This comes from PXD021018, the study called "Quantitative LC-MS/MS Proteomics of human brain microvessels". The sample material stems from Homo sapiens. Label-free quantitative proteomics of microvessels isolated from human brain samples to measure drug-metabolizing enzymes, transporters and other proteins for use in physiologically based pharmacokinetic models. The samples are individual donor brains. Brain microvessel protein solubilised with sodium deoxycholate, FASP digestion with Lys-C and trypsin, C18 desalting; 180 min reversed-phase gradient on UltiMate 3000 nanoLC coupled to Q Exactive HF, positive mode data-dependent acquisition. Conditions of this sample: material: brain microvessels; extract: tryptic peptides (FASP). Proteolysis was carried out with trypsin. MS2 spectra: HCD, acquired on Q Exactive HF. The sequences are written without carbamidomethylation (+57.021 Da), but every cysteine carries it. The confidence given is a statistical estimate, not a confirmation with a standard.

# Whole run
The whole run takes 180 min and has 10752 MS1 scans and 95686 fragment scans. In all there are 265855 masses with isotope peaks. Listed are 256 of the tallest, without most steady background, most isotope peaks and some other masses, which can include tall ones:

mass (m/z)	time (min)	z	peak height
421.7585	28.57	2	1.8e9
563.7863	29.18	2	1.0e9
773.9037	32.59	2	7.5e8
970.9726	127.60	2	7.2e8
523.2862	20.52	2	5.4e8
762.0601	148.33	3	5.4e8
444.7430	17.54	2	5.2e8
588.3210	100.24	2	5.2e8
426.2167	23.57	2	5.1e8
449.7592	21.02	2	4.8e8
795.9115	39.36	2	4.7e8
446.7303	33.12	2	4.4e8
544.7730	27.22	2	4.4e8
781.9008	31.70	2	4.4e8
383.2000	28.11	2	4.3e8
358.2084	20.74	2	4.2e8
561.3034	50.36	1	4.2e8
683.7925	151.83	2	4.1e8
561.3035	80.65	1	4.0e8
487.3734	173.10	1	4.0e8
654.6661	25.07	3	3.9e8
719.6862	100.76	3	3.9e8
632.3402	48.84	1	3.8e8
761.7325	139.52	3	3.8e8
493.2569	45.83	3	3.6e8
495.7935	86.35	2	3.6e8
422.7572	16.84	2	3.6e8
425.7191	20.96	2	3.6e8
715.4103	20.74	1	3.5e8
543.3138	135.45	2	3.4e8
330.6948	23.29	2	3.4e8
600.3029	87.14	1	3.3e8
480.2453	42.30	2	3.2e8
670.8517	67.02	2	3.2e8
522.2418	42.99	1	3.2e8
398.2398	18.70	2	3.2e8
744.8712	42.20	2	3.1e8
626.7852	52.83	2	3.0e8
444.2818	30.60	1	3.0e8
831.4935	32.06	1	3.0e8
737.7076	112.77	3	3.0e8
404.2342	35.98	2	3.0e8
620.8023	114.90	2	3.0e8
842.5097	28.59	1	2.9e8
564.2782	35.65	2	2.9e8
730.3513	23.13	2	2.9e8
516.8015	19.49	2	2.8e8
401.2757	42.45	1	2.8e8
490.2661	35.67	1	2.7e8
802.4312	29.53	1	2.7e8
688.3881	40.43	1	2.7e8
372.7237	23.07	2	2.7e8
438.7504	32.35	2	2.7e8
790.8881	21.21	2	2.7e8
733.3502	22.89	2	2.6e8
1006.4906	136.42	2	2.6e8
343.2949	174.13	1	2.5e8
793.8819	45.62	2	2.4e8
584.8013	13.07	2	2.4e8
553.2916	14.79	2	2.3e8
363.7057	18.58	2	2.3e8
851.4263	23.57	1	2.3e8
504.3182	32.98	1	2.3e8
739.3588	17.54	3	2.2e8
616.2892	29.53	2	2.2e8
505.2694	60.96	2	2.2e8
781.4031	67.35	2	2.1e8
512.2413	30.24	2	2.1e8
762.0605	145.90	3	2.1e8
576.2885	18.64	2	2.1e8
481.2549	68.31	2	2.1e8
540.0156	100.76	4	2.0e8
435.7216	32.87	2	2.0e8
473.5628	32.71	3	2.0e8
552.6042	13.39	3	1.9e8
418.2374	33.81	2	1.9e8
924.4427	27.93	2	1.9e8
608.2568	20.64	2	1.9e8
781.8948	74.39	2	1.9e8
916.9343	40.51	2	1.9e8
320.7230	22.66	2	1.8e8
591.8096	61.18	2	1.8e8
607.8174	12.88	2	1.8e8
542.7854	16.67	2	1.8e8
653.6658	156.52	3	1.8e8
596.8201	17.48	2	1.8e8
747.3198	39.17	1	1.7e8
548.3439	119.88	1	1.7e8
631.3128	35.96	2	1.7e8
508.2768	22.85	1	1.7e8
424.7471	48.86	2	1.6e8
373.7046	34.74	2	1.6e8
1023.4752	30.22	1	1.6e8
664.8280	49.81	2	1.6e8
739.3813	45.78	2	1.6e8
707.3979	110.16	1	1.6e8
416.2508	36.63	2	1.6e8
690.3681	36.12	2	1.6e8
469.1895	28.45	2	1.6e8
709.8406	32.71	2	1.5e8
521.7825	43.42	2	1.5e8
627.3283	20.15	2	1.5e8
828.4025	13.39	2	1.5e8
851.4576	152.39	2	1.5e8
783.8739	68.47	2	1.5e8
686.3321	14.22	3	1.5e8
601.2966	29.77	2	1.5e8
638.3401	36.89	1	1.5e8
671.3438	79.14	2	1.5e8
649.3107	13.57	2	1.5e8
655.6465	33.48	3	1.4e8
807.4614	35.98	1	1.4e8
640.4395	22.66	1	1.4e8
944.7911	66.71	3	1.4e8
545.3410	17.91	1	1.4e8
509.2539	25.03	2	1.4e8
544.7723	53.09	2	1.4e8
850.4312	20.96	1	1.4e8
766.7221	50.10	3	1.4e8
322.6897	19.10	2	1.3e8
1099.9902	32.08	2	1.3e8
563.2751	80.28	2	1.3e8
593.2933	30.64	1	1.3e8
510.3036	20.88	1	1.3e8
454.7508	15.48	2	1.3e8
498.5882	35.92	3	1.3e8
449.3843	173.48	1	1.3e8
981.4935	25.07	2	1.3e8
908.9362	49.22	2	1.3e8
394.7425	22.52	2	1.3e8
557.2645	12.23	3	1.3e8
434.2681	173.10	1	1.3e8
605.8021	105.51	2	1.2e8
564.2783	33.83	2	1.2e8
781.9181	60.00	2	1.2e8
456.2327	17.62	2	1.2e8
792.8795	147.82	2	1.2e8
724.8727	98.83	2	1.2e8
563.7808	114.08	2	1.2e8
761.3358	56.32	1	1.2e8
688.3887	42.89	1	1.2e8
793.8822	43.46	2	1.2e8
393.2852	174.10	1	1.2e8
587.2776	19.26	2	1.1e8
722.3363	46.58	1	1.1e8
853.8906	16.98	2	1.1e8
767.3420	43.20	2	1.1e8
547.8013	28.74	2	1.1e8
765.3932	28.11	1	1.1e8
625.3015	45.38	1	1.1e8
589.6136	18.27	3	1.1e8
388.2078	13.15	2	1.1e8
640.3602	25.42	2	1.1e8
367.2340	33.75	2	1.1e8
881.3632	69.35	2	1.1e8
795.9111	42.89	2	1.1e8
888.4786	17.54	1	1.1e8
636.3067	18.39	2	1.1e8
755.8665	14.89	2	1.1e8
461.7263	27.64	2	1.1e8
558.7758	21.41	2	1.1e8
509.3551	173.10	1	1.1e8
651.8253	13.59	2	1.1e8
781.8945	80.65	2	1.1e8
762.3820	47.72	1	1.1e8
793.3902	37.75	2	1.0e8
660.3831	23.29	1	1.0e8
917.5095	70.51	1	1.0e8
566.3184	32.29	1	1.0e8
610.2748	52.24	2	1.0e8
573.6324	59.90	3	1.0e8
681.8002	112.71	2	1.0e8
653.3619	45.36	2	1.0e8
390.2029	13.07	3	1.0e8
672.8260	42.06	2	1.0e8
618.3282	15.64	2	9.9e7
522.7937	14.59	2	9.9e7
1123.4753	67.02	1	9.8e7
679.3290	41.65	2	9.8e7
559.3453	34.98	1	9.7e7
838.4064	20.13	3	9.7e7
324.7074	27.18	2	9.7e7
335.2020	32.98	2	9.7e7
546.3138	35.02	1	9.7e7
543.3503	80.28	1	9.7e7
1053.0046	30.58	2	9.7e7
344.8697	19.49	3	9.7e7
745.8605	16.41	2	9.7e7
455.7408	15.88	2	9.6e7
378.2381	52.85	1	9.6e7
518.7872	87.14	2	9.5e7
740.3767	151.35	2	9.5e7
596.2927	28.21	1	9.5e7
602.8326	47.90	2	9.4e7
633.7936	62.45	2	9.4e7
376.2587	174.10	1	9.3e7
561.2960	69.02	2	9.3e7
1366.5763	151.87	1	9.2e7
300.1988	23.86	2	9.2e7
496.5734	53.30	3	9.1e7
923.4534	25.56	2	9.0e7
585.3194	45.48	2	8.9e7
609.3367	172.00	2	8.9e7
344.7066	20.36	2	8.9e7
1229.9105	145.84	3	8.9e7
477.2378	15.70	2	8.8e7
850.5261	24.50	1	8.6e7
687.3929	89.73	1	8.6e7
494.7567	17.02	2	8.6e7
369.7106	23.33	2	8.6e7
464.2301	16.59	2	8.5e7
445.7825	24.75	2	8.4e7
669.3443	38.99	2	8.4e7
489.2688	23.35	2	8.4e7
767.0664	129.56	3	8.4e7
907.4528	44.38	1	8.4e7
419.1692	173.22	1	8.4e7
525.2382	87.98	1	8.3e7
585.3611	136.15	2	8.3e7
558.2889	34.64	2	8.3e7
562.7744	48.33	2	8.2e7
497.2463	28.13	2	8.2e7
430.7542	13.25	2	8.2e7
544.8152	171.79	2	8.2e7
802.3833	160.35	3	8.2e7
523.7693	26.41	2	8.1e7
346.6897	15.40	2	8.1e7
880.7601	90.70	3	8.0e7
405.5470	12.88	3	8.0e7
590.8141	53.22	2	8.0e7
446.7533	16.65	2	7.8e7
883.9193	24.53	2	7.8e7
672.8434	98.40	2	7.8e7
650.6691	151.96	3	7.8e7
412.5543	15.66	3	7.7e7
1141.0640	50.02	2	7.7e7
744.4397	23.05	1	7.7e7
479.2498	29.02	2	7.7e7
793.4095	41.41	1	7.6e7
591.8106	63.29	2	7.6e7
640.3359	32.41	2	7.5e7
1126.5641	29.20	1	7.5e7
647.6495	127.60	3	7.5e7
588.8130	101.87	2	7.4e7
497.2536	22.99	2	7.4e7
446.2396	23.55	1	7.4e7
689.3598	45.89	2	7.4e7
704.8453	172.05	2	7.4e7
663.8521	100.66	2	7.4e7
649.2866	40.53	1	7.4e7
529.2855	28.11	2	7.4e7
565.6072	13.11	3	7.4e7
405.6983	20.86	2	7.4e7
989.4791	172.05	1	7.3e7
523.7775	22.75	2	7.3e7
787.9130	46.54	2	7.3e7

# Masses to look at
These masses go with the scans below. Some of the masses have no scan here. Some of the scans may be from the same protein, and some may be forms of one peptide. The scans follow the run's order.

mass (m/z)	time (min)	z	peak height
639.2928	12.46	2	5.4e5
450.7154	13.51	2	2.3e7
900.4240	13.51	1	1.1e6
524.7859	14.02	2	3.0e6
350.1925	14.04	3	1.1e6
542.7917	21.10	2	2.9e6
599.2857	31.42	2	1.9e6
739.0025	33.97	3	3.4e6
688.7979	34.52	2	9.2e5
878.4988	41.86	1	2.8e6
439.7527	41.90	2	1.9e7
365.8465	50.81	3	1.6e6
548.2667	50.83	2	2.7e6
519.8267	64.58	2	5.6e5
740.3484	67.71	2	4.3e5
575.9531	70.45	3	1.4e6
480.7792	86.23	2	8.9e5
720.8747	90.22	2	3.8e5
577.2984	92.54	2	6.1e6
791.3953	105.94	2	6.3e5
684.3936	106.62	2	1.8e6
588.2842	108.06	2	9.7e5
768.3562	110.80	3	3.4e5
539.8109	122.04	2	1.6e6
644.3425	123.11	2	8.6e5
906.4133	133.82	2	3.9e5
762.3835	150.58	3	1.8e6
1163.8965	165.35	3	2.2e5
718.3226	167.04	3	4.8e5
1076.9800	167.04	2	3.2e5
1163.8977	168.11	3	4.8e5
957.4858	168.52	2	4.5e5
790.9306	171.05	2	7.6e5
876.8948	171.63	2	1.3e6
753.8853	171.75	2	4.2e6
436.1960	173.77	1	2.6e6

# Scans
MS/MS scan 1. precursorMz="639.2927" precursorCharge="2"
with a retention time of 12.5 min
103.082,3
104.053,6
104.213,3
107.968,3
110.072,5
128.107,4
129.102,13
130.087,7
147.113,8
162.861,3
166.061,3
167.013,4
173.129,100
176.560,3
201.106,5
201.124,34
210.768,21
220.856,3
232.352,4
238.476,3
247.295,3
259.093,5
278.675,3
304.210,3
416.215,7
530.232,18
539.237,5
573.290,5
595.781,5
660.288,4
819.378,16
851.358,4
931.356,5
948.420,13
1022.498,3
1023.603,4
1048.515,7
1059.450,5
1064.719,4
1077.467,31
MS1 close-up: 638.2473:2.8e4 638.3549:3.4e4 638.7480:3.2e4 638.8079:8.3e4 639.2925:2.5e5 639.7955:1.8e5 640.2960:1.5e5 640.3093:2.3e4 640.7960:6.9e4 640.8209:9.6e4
Ion assignments: 147.11 -> y1, 416.22 -> y4, 819.38 -> y7, 948.42 -> y8, 1077.47 -> y9, 539.24 -> y9++, 595.78 -> y10++, 201.12 -> b2, 129.10 -> y1-H2O, 130.09 -> y1-NH3, 1059.45 -> y9-H2O, 530.23 -> y9-H2O++, 173.13 -> a2, 259.09 -> internal EE
Suggested sequence: SIEESCRPGDK - 99%
Source protein: Succinate dehydrogenase [ubiquinone] flavoprotein subunit, mitochondrial (SDHA, P31040)

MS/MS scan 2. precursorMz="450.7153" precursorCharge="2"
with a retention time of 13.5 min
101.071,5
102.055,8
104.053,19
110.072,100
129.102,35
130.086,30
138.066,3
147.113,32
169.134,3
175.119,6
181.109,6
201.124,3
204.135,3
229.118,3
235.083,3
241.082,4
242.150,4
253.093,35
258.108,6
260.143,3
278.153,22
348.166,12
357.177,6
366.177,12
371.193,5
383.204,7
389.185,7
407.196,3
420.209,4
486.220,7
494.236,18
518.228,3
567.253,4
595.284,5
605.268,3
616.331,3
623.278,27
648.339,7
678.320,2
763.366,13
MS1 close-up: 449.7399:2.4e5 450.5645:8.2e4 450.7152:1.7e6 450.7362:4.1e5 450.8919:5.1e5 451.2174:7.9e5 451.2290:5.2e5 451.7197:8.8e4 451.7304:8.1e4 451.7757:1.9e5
Ion assignments: 147.11 -> y1, 278.15 -> y2, 357.18 -> b3, 486.22 -> b4, 623.28 -> b5, 129.10 -> y1-H2O, 130.09 -> y1-NH3, 260.14 -> y2-H2O, 605.27 -> b5-H2O, 101.07 -> a1, 595.28 -> a5, 201.12 -> internal DI-CO, 229.12 -> internal DI, 102.06 -> imm E, 104.05 -> imm M, 110.07 -> imm H
Suggested sequence: QDIEHMK - 90%
Source protein: Collagen alpha-1(XI) chain (COL11A1, P12107)

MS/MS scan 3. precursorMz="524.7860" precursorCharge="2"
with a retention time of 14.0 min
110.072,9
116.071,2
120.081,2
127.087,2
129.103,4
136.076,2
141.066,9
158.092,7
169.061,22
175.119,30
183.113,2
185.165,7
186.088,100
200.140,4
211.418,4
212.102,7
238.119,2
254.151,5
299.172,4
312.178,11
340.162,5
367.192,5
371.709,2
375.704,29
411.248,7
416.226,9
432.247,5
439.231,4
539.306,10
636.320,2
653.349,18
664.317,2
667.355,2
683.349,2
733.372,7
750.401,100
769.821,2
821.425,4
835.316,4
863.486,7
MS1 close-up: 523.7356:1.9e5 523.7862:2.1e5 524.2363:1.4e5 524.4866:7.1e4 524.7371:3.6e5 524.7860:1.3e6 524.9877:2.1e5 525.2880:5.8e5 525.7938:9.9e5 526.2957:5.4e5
Ion assignments: 175.12 -> y1, 312.18 -> y2, 411.25 -> y3, 539.31 -> y4, 653.35 -> y5, 750.40 -> y6, 375.70 -> y6++, 863.49 -> y7, 432.25 -> y7++, 186.09 -> b2, 299.17 -> b3, 636.32 -> y5-NH3, 733.37 -> y6-NH3, 367.19 -> y6-NH3++, 169.06 -> b2-NH3, 158.09 -> a2, 212.10 -> internal PN, 340.16 -> internal PNQ, 439.23 -> internal NLPN, 110.07 -> imm H
Suggested sequence: ANLPNQVHR - 99%
Source protein: Septin-2 (SEPTIN2, Q15019)

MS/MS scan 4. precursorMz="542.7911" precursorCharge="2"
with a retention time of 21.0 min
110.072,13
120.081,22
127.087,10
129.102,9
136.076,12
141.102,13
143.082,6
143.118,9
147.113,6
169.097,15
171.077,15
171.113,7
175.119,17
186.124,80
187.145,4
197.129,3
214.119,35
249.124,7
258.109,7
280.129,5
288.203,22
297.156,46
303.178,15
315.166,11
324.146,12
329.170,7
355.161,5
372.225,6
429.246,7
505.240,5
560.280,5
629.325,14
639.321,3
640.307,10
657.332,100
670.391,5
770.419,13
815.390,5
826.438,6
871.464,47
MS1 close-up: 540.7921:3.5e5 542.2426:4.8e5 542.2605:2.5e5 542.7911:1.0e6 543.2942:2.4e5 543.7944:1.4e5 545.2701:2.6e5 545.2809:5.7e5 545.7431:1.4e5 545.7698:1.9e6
Ion assignments: 175.12 -> y1, 303.18 -> y2, 560.28 -> y5, 657.33 -> y6, 329.17 -> y6++, 770.42 -> y7, 871.46 -> y8, 214.12 -> b2, 315.17 -> b3, 639.32 -> y6-H2O, 640.31 -> y6-NH3, 297.16 -> b3-H2O, 186.12 -> a2, 141.10 -> internal PA-CO, 169.10 -> internal PA, 258.11 -> internal EQ, 355.16 -> internal PAGE
Suggested sequence: NVTLPAGEQR - 99%
Source protein: Lamina-associated polypeptide 2, isoforms beta/gamma (TMPO, P42167)

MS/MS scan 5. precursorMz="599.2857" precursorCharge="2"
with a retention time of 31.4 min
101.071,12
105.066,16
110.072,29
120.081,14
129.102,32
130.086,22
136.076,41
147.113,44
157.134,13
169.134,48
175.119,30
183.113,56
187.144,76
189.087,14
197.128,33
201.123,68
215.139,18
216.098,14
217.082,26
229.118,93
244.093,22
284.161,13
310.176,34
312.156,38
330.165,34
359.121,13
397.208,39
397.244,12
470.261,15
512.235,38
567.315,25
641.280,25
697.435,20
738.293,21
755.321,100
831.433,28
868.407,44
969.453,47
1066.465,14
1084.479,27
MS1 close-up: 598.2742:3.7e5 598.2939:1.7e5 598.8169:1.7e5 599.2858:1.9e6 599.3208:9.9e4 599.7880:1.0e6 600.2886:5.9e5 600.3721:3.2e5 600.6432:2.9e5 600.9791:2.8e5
Ion assignments: 147.11 -> y1, 310.18 -> y2, 397.21 -> y3, 512.24 -> y4, 641.28 -> y5, 755.32 -> y6, 868.41 -> y7, 969.45 -> y8, 1084.48 -> y9, 229.12 -> b2, 330.17 -> b3, 129.10 -> y1-H2O, 130.09 -> y1-NH3, 738.29 -> y6-NH3, 1066.47 -> y9-H2O, 312.16 -> b3-H2O, 201.12 -> a2, 187.14 -> internal TL-CO, 189.09 -> internal DT-CO, 197.13 -> internal TL-H2O, 215.14 -> internal TL, 216.10 -> internal NE-CO, 217.08 -> internal DT, 244.09 -> internal NE, 359.12 -> internal NED, 136.08 -> imm Y
Suggested sequence: LDTLNEDSYK - 99%
Source protein: 14-3-3 protein gamma (YWHAG, P61981) (or a close relative)

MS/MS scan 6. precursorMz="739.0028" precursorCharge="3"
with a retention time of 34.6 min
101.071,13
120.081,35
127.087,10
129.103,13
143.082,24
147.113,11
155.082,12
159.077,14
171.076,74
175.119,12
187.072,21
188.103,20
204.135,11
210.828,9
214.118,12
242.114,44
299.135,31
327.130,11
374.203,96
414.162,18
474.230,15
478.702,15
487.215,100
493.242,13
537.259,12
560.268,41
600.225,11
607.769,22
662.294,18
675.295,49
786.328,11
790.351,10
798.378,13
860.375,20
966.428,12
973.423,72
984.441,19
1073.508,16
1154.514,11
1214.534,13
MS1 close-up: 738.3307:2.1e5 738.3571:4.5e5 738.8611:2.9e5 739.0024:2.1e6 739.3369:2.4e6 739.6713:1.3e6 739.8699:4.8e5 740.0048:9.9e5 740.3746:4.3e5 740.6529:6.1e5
Ion assignments: none
Suggested sequence: unassigned

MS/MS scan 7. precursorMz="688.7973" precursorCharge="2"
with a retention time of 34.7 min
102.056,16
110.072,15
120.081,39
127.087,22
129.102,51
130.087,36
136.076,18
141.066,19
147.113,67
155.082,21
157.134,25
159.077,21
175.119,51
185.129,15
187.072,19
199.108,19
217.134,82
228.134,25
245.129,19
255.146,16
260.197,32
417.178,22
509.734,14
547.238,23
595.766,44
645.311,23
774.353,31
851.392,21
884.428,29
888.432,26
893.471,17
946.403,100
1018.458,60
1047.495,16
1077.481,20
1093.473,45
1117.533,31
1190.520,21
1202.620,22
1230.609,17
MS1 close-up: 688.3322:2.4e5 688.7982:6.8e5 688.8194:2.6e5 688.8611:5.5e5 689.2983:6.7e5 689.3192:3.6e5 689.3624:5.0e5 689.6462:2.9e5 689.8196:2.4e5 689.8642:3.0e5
Ion assignments: 175.12 -> y1, 645.31 -> y5, 774.35 -> y6, 946.40 -> y8, 1093.47 -> y9, 547.24 -> y9++, 1190.52 -> y10, 595.77 -> y10++, 187.07 -> b2, 159.08 -> a2, 417.18 -> internal PFGD, 102.06 -> imm E, 110.07 -> imm H, 120.08 -> imm F
Suggested sequence: GEPFGDEGFHER - 99%
Source protein: Transforming growth factor beta-1-induced transcript 1 protein (TGFB1I1, O43294)

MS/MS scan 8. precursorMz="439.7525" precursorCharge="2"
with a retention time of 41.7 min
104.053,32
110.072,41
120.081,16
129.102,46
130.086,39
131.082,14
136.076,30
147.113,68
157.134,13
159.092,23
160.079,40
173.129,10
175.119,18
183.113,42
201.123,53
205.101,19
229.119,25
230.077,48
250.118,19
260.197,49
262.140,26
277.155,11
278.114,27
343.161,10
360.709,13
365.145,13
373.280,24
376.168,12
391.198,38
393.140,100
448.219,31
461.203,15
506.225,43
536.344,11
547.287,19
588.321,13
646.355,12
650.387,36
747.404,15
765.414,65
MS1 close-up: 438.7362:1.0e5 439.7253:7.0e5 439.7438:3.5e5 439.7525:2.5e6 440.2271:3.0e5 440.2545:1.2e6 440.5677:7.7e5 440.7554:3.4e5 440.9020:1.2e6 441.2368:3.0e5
Ion assignments: 147.11 -> y1, 260.20 -> y2, 373.28 -> y3, 536.34 -> y4, 650.39 -> y5, 765.41 -> y6, 229.12 -> b2, 343.16 -> b3, 506.23 -> b4, 129.10 -> y1-H2O, 130.09 -> y1-NH3, 747.40 -> y6-H2O, 201.12 -> a2, 391.20 -> internal NYL, 393.14 -> internal DNY, 136.08 -> imm Y
Suggested sequence: LDNYLIK - 99%
Source protein: 14-3-3 protein gamma (YWHAG, P61981) (or a close relative)

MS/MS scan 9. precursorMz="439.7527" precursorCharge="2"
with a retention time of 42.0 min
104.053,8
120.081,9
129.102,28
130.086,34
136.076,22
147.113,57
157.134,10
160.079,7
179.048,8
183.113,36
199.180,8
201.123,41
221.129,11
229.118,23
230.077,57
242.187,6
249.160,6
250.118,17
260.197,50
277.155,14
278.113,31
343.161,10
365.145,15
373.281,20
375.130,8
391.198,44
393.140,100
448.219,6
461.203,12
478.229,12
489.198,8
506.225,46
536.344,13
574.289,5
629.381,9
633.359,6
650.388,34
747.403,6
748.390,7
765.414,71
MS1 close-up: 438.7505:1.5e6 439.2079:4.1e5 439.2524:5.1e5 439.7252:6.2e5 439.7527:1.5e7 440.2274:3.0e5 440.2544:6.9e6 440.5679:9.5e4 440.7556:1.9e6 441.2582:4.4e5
Same precursor as scan 8 and at about the same time. The peaks in common include that scan's b3, b4, y1, y2, y3, y4, y5 and y6.
Ion assignments: 147.11 -> y1, 260.20 -> y2, 373.28 -> y3, 536.34 -> y4, 650.39 -> y5, 765.41 -> y6, 229.12 -> b2, 343.16 -> b3, 506.23 -> b4, 129.10 -> y1-H2O, 130.09 -> y1-NH3, 242.19 -> y2-H2O, 633.36 -> y5-NH3, 747.40 -> y6-H2O, 748.39 -> y6-NH3, 489.20 -> b4-NH3, 201.12 -> a2, 478.23 -> a4, 230.08 -> internal DN, 249.16 -> internal YL-CO, 250.12 -> internal NY-CO, 277.16 -> internal YL, 278.11 -> internal NY, 391.20 -> internal NYL, 393.14 -> internal DNY, 136.08 -> imm Y
Suggested sequence: LDNYLIK - 99%
Source protein: 14-3-3 protein gamma (YWHAG, P61981) (or a close relative)

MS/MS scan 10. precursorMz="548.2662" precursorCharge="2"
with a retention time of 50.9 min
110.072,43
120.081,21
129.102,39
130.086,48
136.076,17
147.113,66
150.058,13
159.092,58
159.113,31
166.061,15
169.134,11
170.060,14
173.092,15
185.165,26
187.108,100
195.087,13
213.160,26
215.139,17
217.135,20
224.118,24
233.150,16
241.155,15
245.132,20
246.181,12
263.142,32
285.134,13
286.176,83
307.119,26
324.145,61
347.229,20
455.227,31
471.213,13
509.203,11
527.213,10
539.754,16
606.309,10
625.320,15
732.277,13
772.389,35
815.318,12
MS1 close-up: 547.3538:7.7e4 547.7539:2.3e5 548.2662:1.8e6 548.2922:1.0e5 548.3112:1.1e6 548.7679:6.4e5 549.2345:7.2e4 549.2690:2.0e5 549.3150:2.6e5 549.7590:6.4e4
Ion assignments: 147.11 -> y1, 246.18 -> y2, 347.23 -> y3, 625.32 -> y5, 772.39 -> y6, 455.23 -> y7++, 324.15 -> b2, 471.21 -> b3, 129.10 -> y1-H2O, 130.09 -> y1-NH3, 539.75 -> prec-NH3++, 285.13 -> internal HF, 527.21 -> internal FYDT, 110.07 -> imm H, 120.08 -> imm F, 136.08 -> imm Y, 159.09 -> imm W
Suggested sequence: WHFYDTVK - 99%
Source protein: Succinate dehydrogenase [ubiquinone] flavoprotein subunit, mitochondrial (SDHA, P31040)

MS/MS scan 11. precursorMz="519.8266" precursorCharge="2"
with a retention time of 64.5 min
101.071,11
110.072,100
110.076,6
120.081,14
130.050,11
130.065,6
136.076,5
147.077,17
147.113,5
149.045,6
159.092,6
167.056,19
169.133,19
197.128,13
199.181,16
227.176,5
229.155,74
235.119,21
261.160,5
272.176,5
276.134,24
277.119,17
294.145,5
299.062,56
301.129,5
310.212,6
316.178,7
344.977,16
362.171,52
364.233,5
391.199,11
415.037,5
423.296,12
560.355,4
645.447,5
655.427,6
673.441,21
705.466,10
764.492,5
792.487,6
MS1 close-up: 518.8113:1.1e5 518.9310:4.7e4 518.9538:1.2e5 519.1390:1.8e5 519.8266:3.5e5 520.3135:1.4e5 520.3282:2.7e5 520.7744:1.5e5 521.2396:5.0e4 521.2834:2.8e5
Ion assignments: 229.16 -> y2, 705.47 -> y6, 235.12 -> b2, 560.36 -> b5, 673.44 -> b6, 316.18 -> b3-H2O, 655.43 -> b6-H2O, 792.49 -> b7-H2O, 645.45 -> a6, 310.21 -> internal PVL, 364.23 -> internal LLH, 423.30 -> internal PVLL, 110.07 -> imm H
Suggested sequence: HPVLLLHPL - 99%
Source protein: Bifunctional 3'-phosphoadenosine 5'-phosphosulfate synthase 2 (PAPSS2, O95340)

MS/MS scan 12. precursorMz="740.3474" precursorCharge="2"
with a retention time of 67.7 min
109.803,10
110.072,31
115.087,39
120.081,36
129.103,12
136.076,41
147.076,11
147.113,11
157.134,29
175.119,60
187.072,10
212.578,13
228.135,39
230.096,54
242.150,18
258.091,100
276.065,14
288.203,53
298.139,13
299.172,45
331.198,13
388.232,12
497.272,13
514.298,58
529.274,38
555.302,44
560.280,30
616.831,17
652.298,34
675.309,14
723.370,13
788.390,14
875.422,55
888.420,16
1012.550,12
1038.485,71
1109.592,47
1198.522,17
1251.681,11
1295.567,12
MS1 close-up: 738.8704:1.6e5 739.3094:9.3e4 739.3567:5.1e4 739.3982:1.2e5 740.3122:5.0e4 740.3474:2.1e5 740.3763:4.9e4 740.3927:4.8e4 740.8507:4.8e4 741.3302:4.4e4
Ion assignments: 175.12 -> y1, 388.23 -> y3, 560.28 -> y5, 675.31 -> y6, 788.39 -> y7, 875.42 -> y8, 1038.49 -> y9, 1198.52 -> y10, 1295.57 -> y11, 157.13 -> a2, 136.08 -> imm Y
Suggested sequence: AIPCYSLDGDNVR - 99%
Source protein: Bifunctional 3'-phosphoadenosine 5'-phosphosulfate synthase 2 (PAPSS2, O95340)

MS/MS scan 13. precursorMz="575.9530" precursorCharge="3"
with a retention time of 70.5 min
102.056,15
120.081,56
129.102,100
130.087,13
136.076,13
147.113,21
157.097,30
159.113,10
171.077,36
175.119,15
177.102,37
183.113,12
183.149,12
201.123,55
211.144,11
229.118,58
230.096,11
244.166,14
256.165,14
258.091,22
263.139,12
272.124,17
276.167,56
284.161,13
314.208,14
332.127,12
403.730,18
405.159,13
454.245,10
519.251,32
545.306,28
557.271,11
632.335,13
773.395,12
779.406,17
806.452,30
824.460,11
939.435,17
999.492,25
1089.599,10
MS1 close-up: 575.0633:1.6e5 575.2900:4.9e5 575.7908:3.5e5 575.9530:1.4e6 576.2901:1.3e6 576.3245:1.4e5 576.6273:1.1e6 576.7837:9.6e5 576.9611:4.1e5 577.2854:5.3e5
Ion assignments: 147.11 -> y1, 773.40 -> y6, 999.49 -> y8, 557.27 -> y9++, 157.10 -> b2, 256.17 -> b3, 130.09 -> y1-NH3, 129.10 -> a2, 102.06 -> imm E, 120.08 -> imm F
Suggested sequence: GVVEVENPEHNDFLK - 90%
Source protein: Septin-2 (SEPTIN2, Q15019)

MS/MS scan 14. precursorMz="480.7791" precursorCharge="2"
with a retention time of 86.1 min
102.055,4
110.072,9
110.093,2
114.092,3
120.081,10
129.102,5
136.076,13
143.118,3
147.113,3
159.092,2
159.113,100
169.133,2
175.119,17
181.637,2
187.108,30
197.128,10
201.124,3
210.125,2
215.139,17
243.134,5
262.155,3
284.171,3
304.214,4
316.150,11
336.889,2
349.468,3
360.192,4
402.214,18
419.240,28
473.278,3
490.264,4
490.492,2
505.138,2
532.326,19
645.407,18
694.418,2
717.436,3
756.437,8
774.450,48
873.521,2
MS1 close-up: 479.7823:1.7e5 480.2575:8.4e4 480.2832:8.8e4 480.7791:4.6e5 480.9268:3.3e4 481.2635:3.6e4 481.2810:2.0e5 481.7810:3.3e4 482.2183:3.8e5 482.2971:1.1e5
Ion assignments: 175.12 -> y1, 419.24 -> y3, 532.33 -> y4, 645.41 -> y5, 774.45 -> y6, 873.52 -> y7, 187.11 -> b2, 316.15 -> b3, 402.21 -> y3-NH3, 756.44 -> y6-H2O, 159.11 -> a2, 215.14 -> internal EI-CO, 243.13 -> internal EI, 102.06 -> imm E, 120.08 -> imm F
Suggested sequence: SVEIIPFR - 99%
Source protein: Bifunctional 3'-phosphoadenosine 5'-phosphosulfate synthase 2 (PAPSS2, O95340)

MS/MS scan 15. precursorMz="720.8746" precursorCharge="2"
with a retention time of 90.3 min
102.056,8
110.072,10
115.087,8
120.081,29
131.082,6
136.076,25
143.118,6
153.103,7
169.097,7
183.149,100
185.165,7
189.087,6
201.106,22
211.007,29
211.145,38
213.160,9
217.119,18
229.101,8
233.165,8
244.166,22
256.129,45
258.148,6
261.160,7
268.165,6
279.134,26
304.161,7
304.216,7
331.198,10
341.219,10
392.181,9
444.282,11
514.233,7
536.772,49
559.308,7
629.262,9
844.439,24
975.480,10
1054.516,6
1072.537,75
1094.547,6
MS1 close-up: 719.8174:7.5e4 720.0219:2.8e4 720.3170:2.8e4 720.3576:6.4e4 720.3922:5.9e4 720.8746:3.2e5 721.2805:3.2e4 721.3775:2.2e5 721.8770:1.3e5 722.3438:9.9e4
Ion assignments: 244.17 -> y2, 331.20 -> y3, 444.28 -> y4, 559.31 -> y5, 844.44 -> y8, 975.48 -> y9, 1072.54 -> y10, 536.77 -> y10++, 256.13 -> b3, 1054.52 -> y10-H2O, 131.08 -> a2, 514.23 -> internal PMEGV, 629.26 -> internal PMEGVD, 102.06 -> imm E
Suggested sequence: SAPLPMEGVDISPK - 99%
Source protein: Peptidyl-prolyl cis-trans isomerase FKBP4 (FKBP4, Q02790)

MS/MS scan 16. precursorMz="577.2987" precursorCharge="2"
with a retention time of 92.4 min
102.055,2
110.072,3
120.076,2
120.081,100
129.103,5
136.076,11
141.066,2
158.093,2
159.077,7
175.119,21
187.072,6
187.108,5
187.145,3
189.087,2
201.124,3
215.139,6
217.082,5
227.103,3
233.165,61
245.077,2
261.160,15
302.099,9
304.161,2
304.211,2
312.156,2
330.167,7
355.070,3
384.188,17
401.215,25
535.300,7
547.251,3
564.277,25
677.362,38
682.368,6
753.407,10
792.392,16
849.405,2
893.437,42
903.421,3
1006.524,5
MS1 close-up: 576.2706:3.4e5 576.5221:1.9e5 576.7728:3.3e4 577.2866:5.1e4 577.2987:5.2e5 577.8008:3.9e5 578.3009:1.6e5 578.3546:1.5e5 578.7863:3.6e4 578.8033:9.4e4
Ion assignments: 175.12 -> y1, 304.16 -> y2, 401.22 -> y3, 564.28 -> y4, 677.36 -> y5, 792.39 -> y6, 893.44 -> y7, 1006.52 -> y8, 261.16 -> b2, 158.09 -> y1-NH3, 384.19 -> y3-NH3, 547.25 -> y4-NH3, 233.17 -> a2, 187.15 -> internal LT-CO, 189.09 -> internal TD-CO, 215.14 -> internal LT, 217.08 -> internal TD, 227.10 -> internal PE, 312.16 -> internal LTD-H2O, 330.17 -> internal LTD, 102.06 -> imm E, 120.08 -> imm F, 136.08 -> imm Y
Suggested sequence: FLTDLYPER - 99%
Source protein: Septin-2 (SEPTIN2, Q15019)

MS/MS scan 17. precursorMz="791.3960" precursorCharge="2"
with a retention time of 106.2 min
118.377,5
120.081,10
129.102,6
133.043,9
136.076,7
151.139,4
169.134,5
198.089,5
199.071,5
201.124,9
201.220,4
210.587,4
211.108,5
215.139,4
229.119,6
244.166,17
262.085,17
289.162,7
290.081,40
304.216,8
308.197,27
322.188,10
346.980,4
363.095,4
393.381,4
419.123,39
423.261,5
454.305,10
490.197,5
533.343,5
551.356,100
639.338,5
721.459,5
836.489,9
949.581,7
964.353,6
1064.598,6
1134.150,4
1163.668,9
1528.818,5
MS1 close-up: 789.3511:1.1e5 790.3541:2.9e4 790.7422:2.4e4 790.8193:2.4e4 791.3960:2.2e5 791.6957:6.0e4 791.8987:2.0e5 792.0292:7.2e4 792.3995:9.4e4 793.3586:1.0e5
Ion assignments: 244.17 -> y2, 454.31 -> y4, 551.36 -> y5, 721.46 -> y7, 836.49 -> y8, 949.58 -> y9, 1064.60 -> y10, 1163.67 -> y11, 290.08 -> b2, 419.12 -> b3, 129.10 -> y1-H2O, 133.04 -> a1, 262.09 -> a2, 201.12 -> internal EV-CO, 211.11 -> internal EV-H2O, 229.12 -> internal EV, 308.20 -> internal PPL
Suggested sequence: CEEVDIDAVPPLPK - 99%
Source protein: Mimecan (OGN, P20774)

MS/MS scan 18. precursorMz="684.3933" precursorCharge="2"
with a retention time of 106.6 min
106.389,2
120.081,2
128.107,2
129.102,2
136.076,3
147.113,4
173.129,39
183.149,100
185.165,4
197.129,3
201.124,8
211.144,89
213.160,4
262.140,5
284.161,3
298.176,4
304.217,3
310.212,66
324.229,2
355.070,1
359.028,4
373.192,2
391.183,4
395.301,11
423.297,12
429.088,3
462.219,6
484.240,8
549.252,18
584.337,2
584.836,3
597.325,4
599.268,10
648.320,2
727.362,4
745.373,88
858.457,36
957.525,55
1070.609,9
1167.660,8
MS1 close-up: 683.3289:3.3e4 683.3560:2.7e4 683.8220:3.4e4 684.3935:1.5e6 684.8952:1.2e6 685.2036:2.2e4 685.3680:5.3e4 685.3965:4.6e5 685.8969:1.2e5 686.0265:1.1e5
Ion assignments: 147.11 -> y1, 262.14 -> y2, 391.18 -> y3, 462.22 -> y4, 549.25 -> y5, 648.32 -> y6, 745.37 -> y7, 373.19 -> y7++, 858.46 -> y8, 957.53 -> y9, 1070.61 -> y10, 1167.66 -> y11, 584.34 -> y11++, 201.12 -> b2, 298.18 -> b3, 129.10 -> y1-H2O, 727.36 -> y7-H2O, 173.13 -> a2, 183.15 -> internal IP-CO, 185.17 -> internal IV-CO, 197.13 -> internal PV, 211.14 -> internal IP, 213.16 -> internal IV, 284.16 -> internal PVS, 310.21 -> internal PIV, 324.23 -> internal IPI, 423.30 -> internal IPIV, 484.24 -> internal PVSAE, 599.27 -> internal PVSAED
Suggested sequence: SIPIVLPVSAEDK - 99%
Source protein: Bifunctional 3'-phosphoadenosine 5'-phosphosulfate synthase 2 (PAPSS2, O95340)

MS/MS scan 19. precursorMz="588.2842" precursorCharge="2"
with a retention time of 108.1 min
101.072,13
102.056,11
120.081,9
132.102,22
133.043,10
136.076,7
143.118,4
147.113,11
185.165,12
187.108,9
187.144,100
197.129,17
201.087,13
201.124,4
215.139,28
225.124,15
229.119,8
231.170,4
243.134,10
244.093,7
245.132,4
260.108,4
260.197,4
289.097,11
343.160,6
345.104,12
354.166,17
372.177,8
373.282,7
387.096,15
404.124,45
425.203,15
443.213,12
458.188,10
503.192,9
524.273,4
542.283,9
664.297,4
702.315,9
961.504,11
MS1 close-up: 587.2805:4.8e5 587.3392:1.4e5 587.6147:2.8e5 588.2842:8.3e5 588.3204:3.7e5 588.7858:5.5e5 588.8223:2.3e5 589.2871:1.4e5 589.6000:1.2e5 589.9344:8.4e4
Ion assignments: 132.10 -> y1, 231.17 -> y2, 243.13 -> b2, 372.18 -> b3, 443.21 -> b4, 542.28 -> b5, 702.32 -> b6, 225.12 -> b2-H2O, 354.17 -> b3-H2O, 425.20 -> b4-H2O, 524.27 -> b5-H2O, 102.06 -> a1, 215.14 -> a2, 343.16 -> internal QDV, 404.12 -> internal CQD, 503.19 -> internal VCQD, 101.07 -> imm Q, 133.04 -> imm C(cam)
Suggested sequence: ELEAVCQDVL - 99%
Source protein: 14-3-3 protein gamma (YWHAG, P61981)

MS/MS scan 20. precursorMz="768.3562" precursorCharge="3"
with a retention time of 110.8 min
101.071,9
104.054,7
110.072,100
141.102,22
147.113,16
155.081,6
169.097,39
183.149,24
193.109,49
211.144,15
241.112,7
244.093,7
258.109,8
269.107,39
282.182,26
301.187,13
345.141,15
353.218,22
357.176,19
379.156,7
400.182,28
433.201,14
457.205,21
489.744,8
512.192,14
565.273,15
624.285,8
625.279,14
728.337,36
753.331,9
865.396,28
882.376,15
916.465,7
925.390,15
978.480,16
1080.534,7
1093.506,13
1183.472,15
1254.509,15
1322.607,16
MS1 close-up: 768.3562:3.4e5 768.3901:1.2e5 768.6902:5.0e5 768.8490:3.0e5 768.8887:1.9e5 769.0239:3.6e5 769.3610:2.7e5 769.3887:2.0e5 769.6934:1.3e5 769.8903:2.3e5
Ion assignments: 565.27 -> y4, 728.34 -> y5, 865.40 -> y6, 433.20 -> y6++, 978.48 -> y7, 489.74 -> y7++, 1093.51 -> y8, 1322.61 -> y10, 269.11 -> b2, 512.19 -> b4, 625.28 -> b5, 753.33 -> b6, 882.38 -> b7, 379.16 -> b3-H2O, 241.11 -> a2, 244.09 -> internal QD, 258.11 -> internal QE, 345.14 -> internal TQD, 357.18 -> internal QDL, 101.07 -> imm Q, 104.05 -> imm M, 110.07 -> imm H
Suggested sequence: HMQDLQEVTQDLHYENFR - 99%
Source protein: Septin-2 (SEPTIN2, Q15019)

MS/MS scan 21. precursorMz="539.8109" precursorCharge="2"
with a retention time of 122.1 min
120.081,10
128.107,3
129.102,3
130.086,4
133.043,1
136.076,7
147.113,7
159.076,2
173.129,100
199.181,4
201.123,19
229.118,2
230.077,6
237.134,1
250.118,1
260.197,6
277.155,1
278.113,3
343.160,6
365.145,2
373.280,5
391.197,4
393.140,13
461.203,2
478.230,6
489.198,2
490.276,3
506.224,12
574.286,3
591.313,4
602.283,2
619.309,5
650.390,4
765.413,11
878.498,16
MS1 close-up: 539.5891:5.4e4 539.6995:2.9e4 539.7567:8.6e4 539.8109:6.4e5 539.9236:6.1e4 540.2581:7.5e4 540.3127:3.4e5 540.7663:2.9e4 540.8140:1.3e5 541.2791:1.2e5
Relative to scan 9, the neutral mass is about 200.12 Da heavier. The peaks in common include that scan's y1, y2, y3, y5 and y6.
Ion assignments: 147.11 -> y1, 260.20 -> y2, 373.28 -> y3, 650.39 -> y5, 765.41 -> y6, 878.50 -> y7, 201.12 -> b2, 129.10 -> y1-H2O, 130.09 -> y1-NH3, 173.13 -> a2, 229.12 -> internal LD, 230.08 -> internal DN, 250.12 -> internal NY-CO, 277.16 -> internal YL, 278.11 -> internal NY, 343.16 -> internal LDN, 391.20 -> internal NYL, 393.14 -> internal DNY, 506.22 -> internal LDNY, 136.08 -> imm Y
Suggested sequence: SLLDNYLIK - 99%
Source protein: 14-3-3 protein gamma (YWHAG, P61981)

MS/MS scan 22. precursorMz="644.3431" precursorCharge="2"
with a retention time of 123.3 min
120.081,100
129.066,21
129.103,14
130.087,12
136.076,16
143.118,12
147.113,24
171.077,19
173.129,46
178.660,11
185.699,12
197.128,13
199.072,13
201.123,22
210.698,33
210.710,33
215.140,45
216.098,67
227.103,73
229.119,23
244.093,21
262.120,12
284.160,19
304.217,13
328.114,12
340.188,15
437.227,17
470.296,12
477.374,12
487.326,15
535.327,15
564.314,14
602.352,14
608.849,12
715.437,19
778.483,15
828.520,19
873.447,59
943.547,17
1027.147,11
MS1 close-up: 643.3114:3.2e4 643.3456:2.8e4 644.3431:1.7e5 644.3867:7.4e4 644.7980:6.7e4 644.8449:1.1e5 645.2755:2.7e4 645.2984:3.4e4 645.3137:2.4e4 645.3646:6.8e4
Ion assignments: 147.11 -> y1, 487.33 -> y4, 602.35 -> y5, 715.44 -> y6, 828.52 -> y7, 943.55 -> y8, 216.10 -> b2, 129.10 -> y1-H2O, 130.09 -> y1-NH3, 470.30 -> y4-NH3, 199.07 -> b2-NH3, 328.11 -> b3-NH3
Suggested sequence: TNEDLLDQLVK - 99%
Source protein: Lamina-associated polypeptide 2, isoforms beta/gamma (TMPO, P42167)

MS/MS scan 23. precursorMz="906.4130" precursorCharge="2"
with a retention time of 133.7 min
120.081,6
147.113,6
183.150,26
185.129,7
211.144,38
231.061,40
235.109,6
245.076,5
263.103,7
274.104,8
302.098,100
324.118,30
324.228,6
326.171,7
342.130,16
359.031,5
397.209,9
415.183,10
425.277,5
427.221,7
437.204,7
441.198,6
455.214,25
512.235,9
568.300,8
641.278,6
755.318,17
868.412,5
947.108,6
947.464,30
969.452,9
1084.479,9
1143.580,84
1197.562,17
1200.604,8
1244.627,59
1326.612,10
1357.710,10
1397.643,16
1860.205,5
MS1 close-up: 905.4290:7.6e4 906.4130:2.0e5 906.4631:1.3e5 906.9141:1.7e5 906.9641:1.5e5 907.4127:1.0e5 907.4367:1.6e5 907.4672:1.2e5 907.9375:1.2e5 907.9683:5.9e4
Against scan 5, this peptide measures about 614.25 Da heavier. Recurring here: that scan's y1, y3, y4, y5, y6, y7, y8 and y9.
Ion assignments: 147.11 -> y1, 397.21 -> y3, 512.24 -> y4, 641.28 -> y5, 755.32 -> y6, 868.41 -> y7, 969.45 -> y8, 1084.48 -> y9, 1197.56 -> y10, 1326.61 -> y11, 1397.64 -> y12, 231.06 -> b2, 302.10 -> b3, 415.18 -> b4, 274.10 -> a3
Suggested sequence: DDAIAELDTLNEDSYK - 99%
Source protein: 14-3-3 protein gamma (YWHAG, P61981) (or a close relative)

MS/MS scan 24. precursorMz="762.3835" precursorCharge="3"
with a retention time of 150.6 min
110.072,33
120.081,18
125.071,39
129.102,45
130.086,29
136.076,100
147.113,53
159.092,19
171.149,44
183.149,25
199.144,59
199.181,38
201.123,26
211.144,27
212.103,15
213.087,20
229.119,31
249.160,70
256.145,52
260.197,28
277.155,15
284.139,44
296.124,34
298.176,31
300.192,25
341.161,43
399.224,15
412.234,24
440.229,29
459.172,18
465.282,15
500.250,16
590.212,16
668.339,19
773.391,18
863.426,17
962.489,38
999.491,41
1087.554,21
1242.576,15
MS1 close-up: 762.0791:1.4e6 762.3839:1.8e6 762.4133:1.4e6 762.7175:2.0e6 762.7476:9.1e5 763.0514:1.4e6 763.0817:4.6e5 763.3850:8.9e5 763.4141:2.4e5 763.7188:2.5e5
Compared with scan 13, this peptide measures about 559.29 Da heavier. Shared peaks include that scan's y1, y6 and y8.
Ion assignments: 147.11 -> y1, 260.20 -> y2, 773.39 -> y6, 999.49 -> y8, 500.25 -> y8++, 1242.58 -> y10, 863.43 -> y15++, 277.16 -> b2, 129.10 -> y1-H2O, 130.09 -> y1-NH3, 249.16 -> a2, 341.16 -> internal PWG, 440.23 -> internal PWGV, 668.34 -> internal PWGVVE, 110.07 -> imm H, 120.08 -> imm F, 136.08 -> imm Y, 159.09 -> imm W
Suggested sequence: LYPWGVVEVENPEHNDFLK - 90%
Source protein: Septin-2 (SEPTIN2, Q15019)

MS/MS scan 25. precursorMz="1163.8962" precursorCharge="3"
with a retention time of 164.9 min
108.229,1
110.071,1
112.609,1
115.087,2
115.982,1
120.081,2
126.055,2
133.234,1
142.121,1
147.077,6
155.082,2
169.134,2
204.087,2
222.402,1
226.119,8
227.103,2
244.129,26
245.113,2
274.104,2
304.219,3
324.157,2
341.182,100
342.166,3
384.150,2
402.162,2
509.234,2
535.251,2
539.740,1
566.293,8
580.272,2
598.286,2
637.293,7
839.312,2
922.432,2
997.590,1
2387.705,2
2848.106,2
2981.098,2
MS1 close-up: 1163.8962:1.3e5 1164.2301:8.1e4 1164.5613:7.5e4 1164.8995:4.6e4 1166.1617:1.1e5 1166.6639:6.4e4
Ion assignments: none
Suggested sequence: unidentified

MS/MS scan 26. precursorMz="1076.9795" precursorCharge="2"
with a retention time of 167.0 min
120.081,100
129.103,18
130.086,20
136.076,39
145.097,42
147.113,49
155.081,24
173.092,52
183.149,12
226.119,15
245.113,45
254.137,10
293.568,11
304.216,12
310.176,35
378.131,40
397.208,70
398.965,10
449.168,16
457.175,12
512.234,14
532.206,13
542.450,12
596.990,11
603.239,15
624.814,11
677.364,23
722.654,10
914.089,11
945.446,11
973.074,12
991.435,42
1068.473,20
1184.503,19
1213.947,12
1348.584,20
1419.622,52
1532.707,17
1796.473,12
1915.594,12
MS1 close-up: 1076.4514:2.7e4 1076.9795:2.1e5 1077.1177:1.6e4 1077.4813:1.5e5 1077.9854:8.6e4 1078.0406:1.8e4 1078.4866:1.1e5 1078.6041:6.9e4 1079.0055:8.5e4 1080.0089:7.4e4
Compared with scan 23, this peptide measures about 341.13 Da heavier. Recurring here: scan 23's y1, y3 and y4.
Ion assignments: 147.11 -> y1, 310.18 -> y2, 397.21 -> y3, 512.23 -> y4, 991.44 -> y8, 1348.58 -> y11, 1419.62 -> y12, 1532.71 -> y13, 173.09 -> b2, 129.10 -> y1-H2O, 130.09 -> y1-NH3, 155.08 -> b2-H2O, 532.21 -> b5-H2O, 603.24 -> b6-H2O, 145.10 -> a2, 1068.47 -> prec-NH3++, 378.13 -> internal FDD, 449.17 -> internal AFDD, 120.08 -> imm F, 136.08 -> imm Y
Suggested sequence: TAFDDAIAELDTLNEDSYK with a sodium ion in place of a proton (+21.982 Da); the site is not settled - 90%
Source protein: 14-3-3 protein gamma (YWHAG, P61981)

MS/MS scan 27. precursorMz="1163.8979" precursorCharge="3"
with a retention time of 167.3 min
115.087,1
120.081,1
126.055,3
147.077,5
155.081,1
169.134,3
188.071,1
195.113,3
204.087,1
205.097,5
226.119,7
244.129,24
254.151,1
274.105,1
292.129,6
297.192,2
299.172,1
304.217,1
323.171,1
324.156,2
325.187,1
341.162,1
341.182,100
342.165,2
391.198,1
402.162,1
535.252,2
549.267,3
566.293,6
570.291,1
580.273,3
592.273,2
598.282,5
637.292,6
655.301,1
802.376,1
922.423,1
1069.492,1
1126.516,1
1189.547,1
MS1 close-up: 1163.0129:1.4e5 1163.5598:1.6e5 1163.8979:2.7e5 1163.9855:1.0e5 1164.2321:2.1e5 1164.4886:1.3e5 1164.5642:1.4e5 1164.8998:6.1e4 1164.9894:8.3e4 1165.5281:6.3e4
Ion assignments: none
Suggested sequence: no peptide assigned

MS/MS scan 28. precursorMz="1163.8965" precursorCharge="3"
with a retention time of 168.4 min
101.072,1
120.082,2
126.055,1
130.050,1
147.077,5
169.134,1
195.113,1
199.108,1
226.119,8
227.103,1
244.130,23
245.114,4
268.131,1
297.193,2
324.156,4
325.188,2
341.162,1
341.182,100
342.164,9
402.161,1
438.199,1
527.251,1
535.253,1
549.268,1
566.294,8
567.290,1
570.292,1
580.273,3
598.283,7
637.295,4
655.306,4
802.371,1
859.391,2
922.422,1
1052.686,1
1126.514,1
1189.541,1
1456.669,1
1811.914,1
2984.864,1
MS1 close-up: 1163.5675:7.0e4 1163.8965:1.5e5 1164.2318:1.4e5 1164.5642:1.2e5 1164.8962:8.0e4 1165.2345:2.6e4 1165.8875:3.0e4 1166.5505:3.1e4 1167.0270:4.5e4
Ion assignments: none
Suggested sequence: none found

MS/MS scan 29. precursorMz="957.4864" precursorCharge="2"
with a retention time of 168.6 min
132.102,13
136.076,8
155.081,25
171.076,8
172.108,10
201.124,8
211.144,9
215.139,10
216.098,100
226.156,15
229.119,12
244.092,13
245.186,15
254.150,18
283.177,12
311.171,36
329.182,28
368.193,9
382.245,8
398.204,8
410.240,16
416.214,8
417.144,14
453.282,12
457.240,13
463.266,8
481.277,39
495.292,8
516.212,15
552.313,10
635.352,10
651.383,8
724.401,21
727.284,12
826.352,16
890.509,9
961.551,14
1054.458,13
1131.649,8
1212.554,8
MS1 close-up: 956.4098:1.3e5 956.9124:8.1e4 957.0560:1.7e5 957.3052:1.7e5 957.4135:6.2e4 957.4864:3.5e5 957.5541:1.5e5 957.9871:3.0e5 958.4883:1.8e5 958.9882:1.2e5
Ion assignments: 132.10 -> y1, 245.19 -> y2, 216.10 -> b2, 329.18 -> b3, 416.21 -> b4, 311.17 -> b3-H2O, 398.20 -> b4-H2O
Suggested sequence: TNLSTVSDCVHQVVELL - 85%
Source protein: Bifunctional 3'-phosphoadenosine 5'-phosphosulfate synthase 2 (PAPSS2, O95340)

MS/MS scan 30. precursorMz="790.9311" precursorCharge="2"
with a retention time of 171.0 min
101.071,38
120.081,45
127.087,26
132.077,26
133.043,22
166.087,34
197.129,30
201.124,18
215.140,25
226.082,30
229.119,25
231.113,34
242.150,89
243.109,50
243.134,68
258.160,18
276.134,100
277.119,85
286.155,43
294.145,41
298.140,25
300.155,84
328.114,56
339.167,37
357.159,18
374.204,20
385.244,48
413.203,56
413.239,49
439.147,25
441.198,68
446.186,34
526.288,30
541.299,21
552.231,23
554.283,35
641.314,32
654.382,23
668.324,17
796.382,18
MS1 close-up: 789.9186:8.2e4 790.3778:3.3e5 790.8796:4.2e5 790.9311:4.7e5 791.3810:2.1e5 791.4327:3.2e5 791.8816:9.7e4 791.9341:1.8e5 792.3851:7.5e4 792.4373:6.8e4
Ion assignments: 374.20 -> y3, 243.13 -> b2, 300.16 -> b3, 413.24 -> b4, 654.38 -> b6, 242.15 -> y2-H2O, 215.14 -> a2, 385.24 -> a4, 101.07 -> imm Q
Suggested sequence: LEGLIQPDDLINQL - 75%
Source protein: FAS-associated factor 2 (FAF2, Q96CS3), if the peptide is right

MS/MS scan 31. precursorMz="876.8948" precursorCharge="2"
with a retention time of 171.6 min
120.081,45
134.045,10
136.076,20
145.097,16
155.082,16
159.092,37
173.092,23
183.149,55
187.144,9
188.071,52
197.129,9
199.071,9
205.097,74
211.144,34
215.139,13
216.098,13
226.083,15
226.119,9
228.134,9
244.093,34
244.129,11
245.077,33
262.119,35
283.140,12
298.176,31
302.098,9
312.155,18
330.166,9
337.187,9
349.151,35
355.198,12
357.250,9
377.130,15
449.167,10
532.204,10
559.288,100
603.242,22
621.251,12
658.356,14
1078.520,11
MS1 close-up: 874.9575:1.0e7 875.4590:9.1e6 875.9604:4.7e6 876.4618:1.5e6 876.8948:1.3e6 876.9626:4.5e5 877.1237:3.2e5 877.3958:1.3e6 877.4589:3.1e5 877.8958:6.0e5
Ion assignments: 134.05 -> y1, 377.13 -> y3, 173.09 -> b2, 621.25 -> b6, 245.08 -> y2-H2O, 155.08 -> b2-H2O, 532.20 -> b5-H2O, 603.24 -> b6-H2O, 145.10 -> a2, 302.10 -> internal DDA, 312.16 -> internal LDT-H2O, 330.17 -> internal LDT, 449.17 -> internal AFDD, 120.08 -> imm F
Suggested sequence: TAFDDAIAELDTLNED - 85%
Source protein: 14-3-3 protein gamma (YWHAG, P61981)

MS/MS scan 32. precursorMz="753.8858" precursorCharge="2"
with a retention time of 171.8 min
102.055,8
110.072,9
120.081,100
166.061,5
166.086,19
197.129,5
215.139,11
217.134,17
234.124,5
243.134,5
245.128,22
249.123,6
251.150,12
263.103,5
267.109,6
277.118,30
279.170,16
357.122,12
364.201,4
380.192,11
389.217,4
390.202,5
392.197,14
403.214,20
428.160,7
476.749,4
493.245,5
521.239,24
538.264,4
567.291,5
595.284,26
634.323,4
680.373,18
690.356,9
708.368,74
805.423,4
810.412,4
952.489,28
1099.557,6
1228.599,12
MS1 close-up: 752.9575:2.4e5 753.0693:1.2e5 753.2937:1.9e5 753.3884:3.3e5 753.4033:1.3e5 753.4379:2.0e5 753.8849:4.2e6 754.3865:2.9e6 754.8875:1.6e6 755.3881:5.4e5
Ion assignments: 166.09 -> y1, 279.17 -> y2, 251.15 -> b2, 380.19 -> b3, 538.26 -> b5, 595.28 -> b6, 708.37 -> b7, 805.42 -> b8, 403.21 -> b8++, 952.49 -> b9, 476.75 -> b9++, 1099.56 -> b10, 1228.60 -> b11, 390.20 -> y3-H2O, 690.36 -> b7-H2O, 567.29 -> a6, 680.37 -> a7, 215.14 -> internal EI-CO, 217.13 -> internal PF-CO, 243.13 -> internal EI, 245.13 -> internal PF, 249.12 -> internal FE-CO, 267.11 -> internal HE, 277.12 -> internal FE, 392.20 -> internal PFF, 521.24 -> internal PFFE, 634.32 -> internal PFFEI, 102.06 -> imm E, 110.07 -> imm H, 120.08 -> imm F
Suggested sequence: IHESAGLPFFEIF - 99%
Source protein: Bifunctional 3'-phosphoadenosine 5'-phosphosulfate synthase 2 (PAPSS2, O95340)

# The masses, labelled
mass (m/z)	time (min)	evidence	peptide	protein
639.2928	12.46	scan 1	SIEESCRPGDK	SDHA
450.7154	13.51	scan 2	QDIEHMK	COL11A1
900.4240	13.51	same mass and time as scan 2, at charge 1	QDIEHMK	COL11A1
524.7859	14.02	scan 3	ANLPNQVHR	SEPTIN2
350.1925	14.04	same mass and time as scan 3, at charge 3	ANLPNQVHR	SEPTIN2
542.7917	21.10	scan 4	NVTLPAGEQR	TMPO
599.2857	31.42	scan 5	LDTLNEDSYK	YWHAG (or a close relative)
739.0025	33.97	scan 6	unknown	-
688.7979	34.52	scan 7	GEPFGDEGFHER	TGFB1I1
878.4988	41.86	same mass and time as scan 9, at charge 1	LDNYLIK	YWHAG (or a close relative)
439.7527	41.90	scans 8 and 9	LDNYLIK	YWHAG (or a close relative)
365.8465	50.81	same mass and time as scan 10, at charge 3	WHFYDTVK	SDHA
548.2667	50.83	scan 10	WHFYDTVK	SDHA
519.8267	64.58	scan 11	HPVLLLHPL	PAPSS2
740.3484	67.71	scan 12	AIPCYSLDGDNVR	PAPSS2
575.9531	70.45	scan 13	GVVEVENPEHNDFLK	SEPTIN2
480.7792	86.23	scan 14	SVEIIPFR	PAPSS2
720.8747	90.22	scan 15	SAPLPMEGVDISPK	FKBP4
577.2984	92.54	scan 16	FLTDLYPER	SEPTIN2
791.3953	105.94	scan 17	CEEVDIDAVPPLPK	OGN
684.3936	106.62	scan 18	SIPIVLPVSAEDK	PAPSS2
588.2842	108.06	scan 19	ELEAVCQDVL	YWHAG
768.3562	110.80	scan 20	HMQDLQEVTQDLHYENFR	SEPTIN2
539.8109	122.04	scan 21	SLLDNYLIK	YWHAG
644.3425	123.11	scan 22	TNEDLLDQLVK	TMPO
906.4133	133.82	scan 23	DDAIAELDTLNEDSYK	YWHAG (or a close relative)
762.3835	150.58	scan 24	LYPWGVVEVENPEHNDFLK	SEPTIN2
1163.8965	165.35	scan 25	unknown	-
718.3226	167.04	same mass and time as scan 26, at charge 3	TAFDDAIAELDTLNEDSYK and a sodium ion in place of a proton (+21.982 Da), position not fixed by the fragments	YWHAG
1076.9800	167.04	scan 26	TAFDDAIAELDTLNEDSYK, carrying a sodium ion in place of a proton (+21.982 Da) at an undetermined site	YWHAG
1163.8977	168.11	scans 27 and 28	unknown	-
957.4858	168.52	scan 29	TNLSTVSDCVHQVVELL	PAPSS2
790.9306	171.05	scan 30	LEGLIQPDDLINQL (uncertain)	FAF2, if the peptide is right
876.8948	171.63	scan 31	TAFDDAIAELDTLNED	YWHAG
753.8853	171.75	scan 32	IHESAGLPFFEIF	PAPSS2
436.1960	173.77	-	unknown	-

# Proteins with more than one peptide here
- Scans 1 and 10: 2 peptides of Succinate dehydrogenase [ubiquinone] flavoprotein subunit, mitochondrial (SDHA, P31040). These scans cover residues 121-128 and 470-480 of its 664 residues.
- Scans 3, 13, 16, 20 and 24: 5 peptides of Septin-2 (SEPTIN2, Q15019). These scans cover residues 21-29, 58-66, 257-275 and 283-300 of its 361 residues.
- Scans 4 and 22: 2 peptides of Lamina-associated polypeptide 2, isoforms beta/gamma (TMPO, P42167). These scans cover residues 24-33 and 116-126 of its 454 residues.
- Scans 5, 8, 9, 19, 21, 23, 26 and 31: 7 peptides of 14-3-3 protein gamma (YWHAG, P61981). These scans cover residues 92-110 and 199-217 of its 247 residues. 3 of the peptides could also come from a close relative.
- Scans 11, 12, 14, 18, 29 and 32: 6 peptides of Bifunctional 3'-phosphoadenosine 5'-phosphosulfate synthase 2 (PAPSS2, O95340). These scans cover residues 70-82, 135-147, 194-210, 295-307, 436-444 and 544-551 of its 614 residues.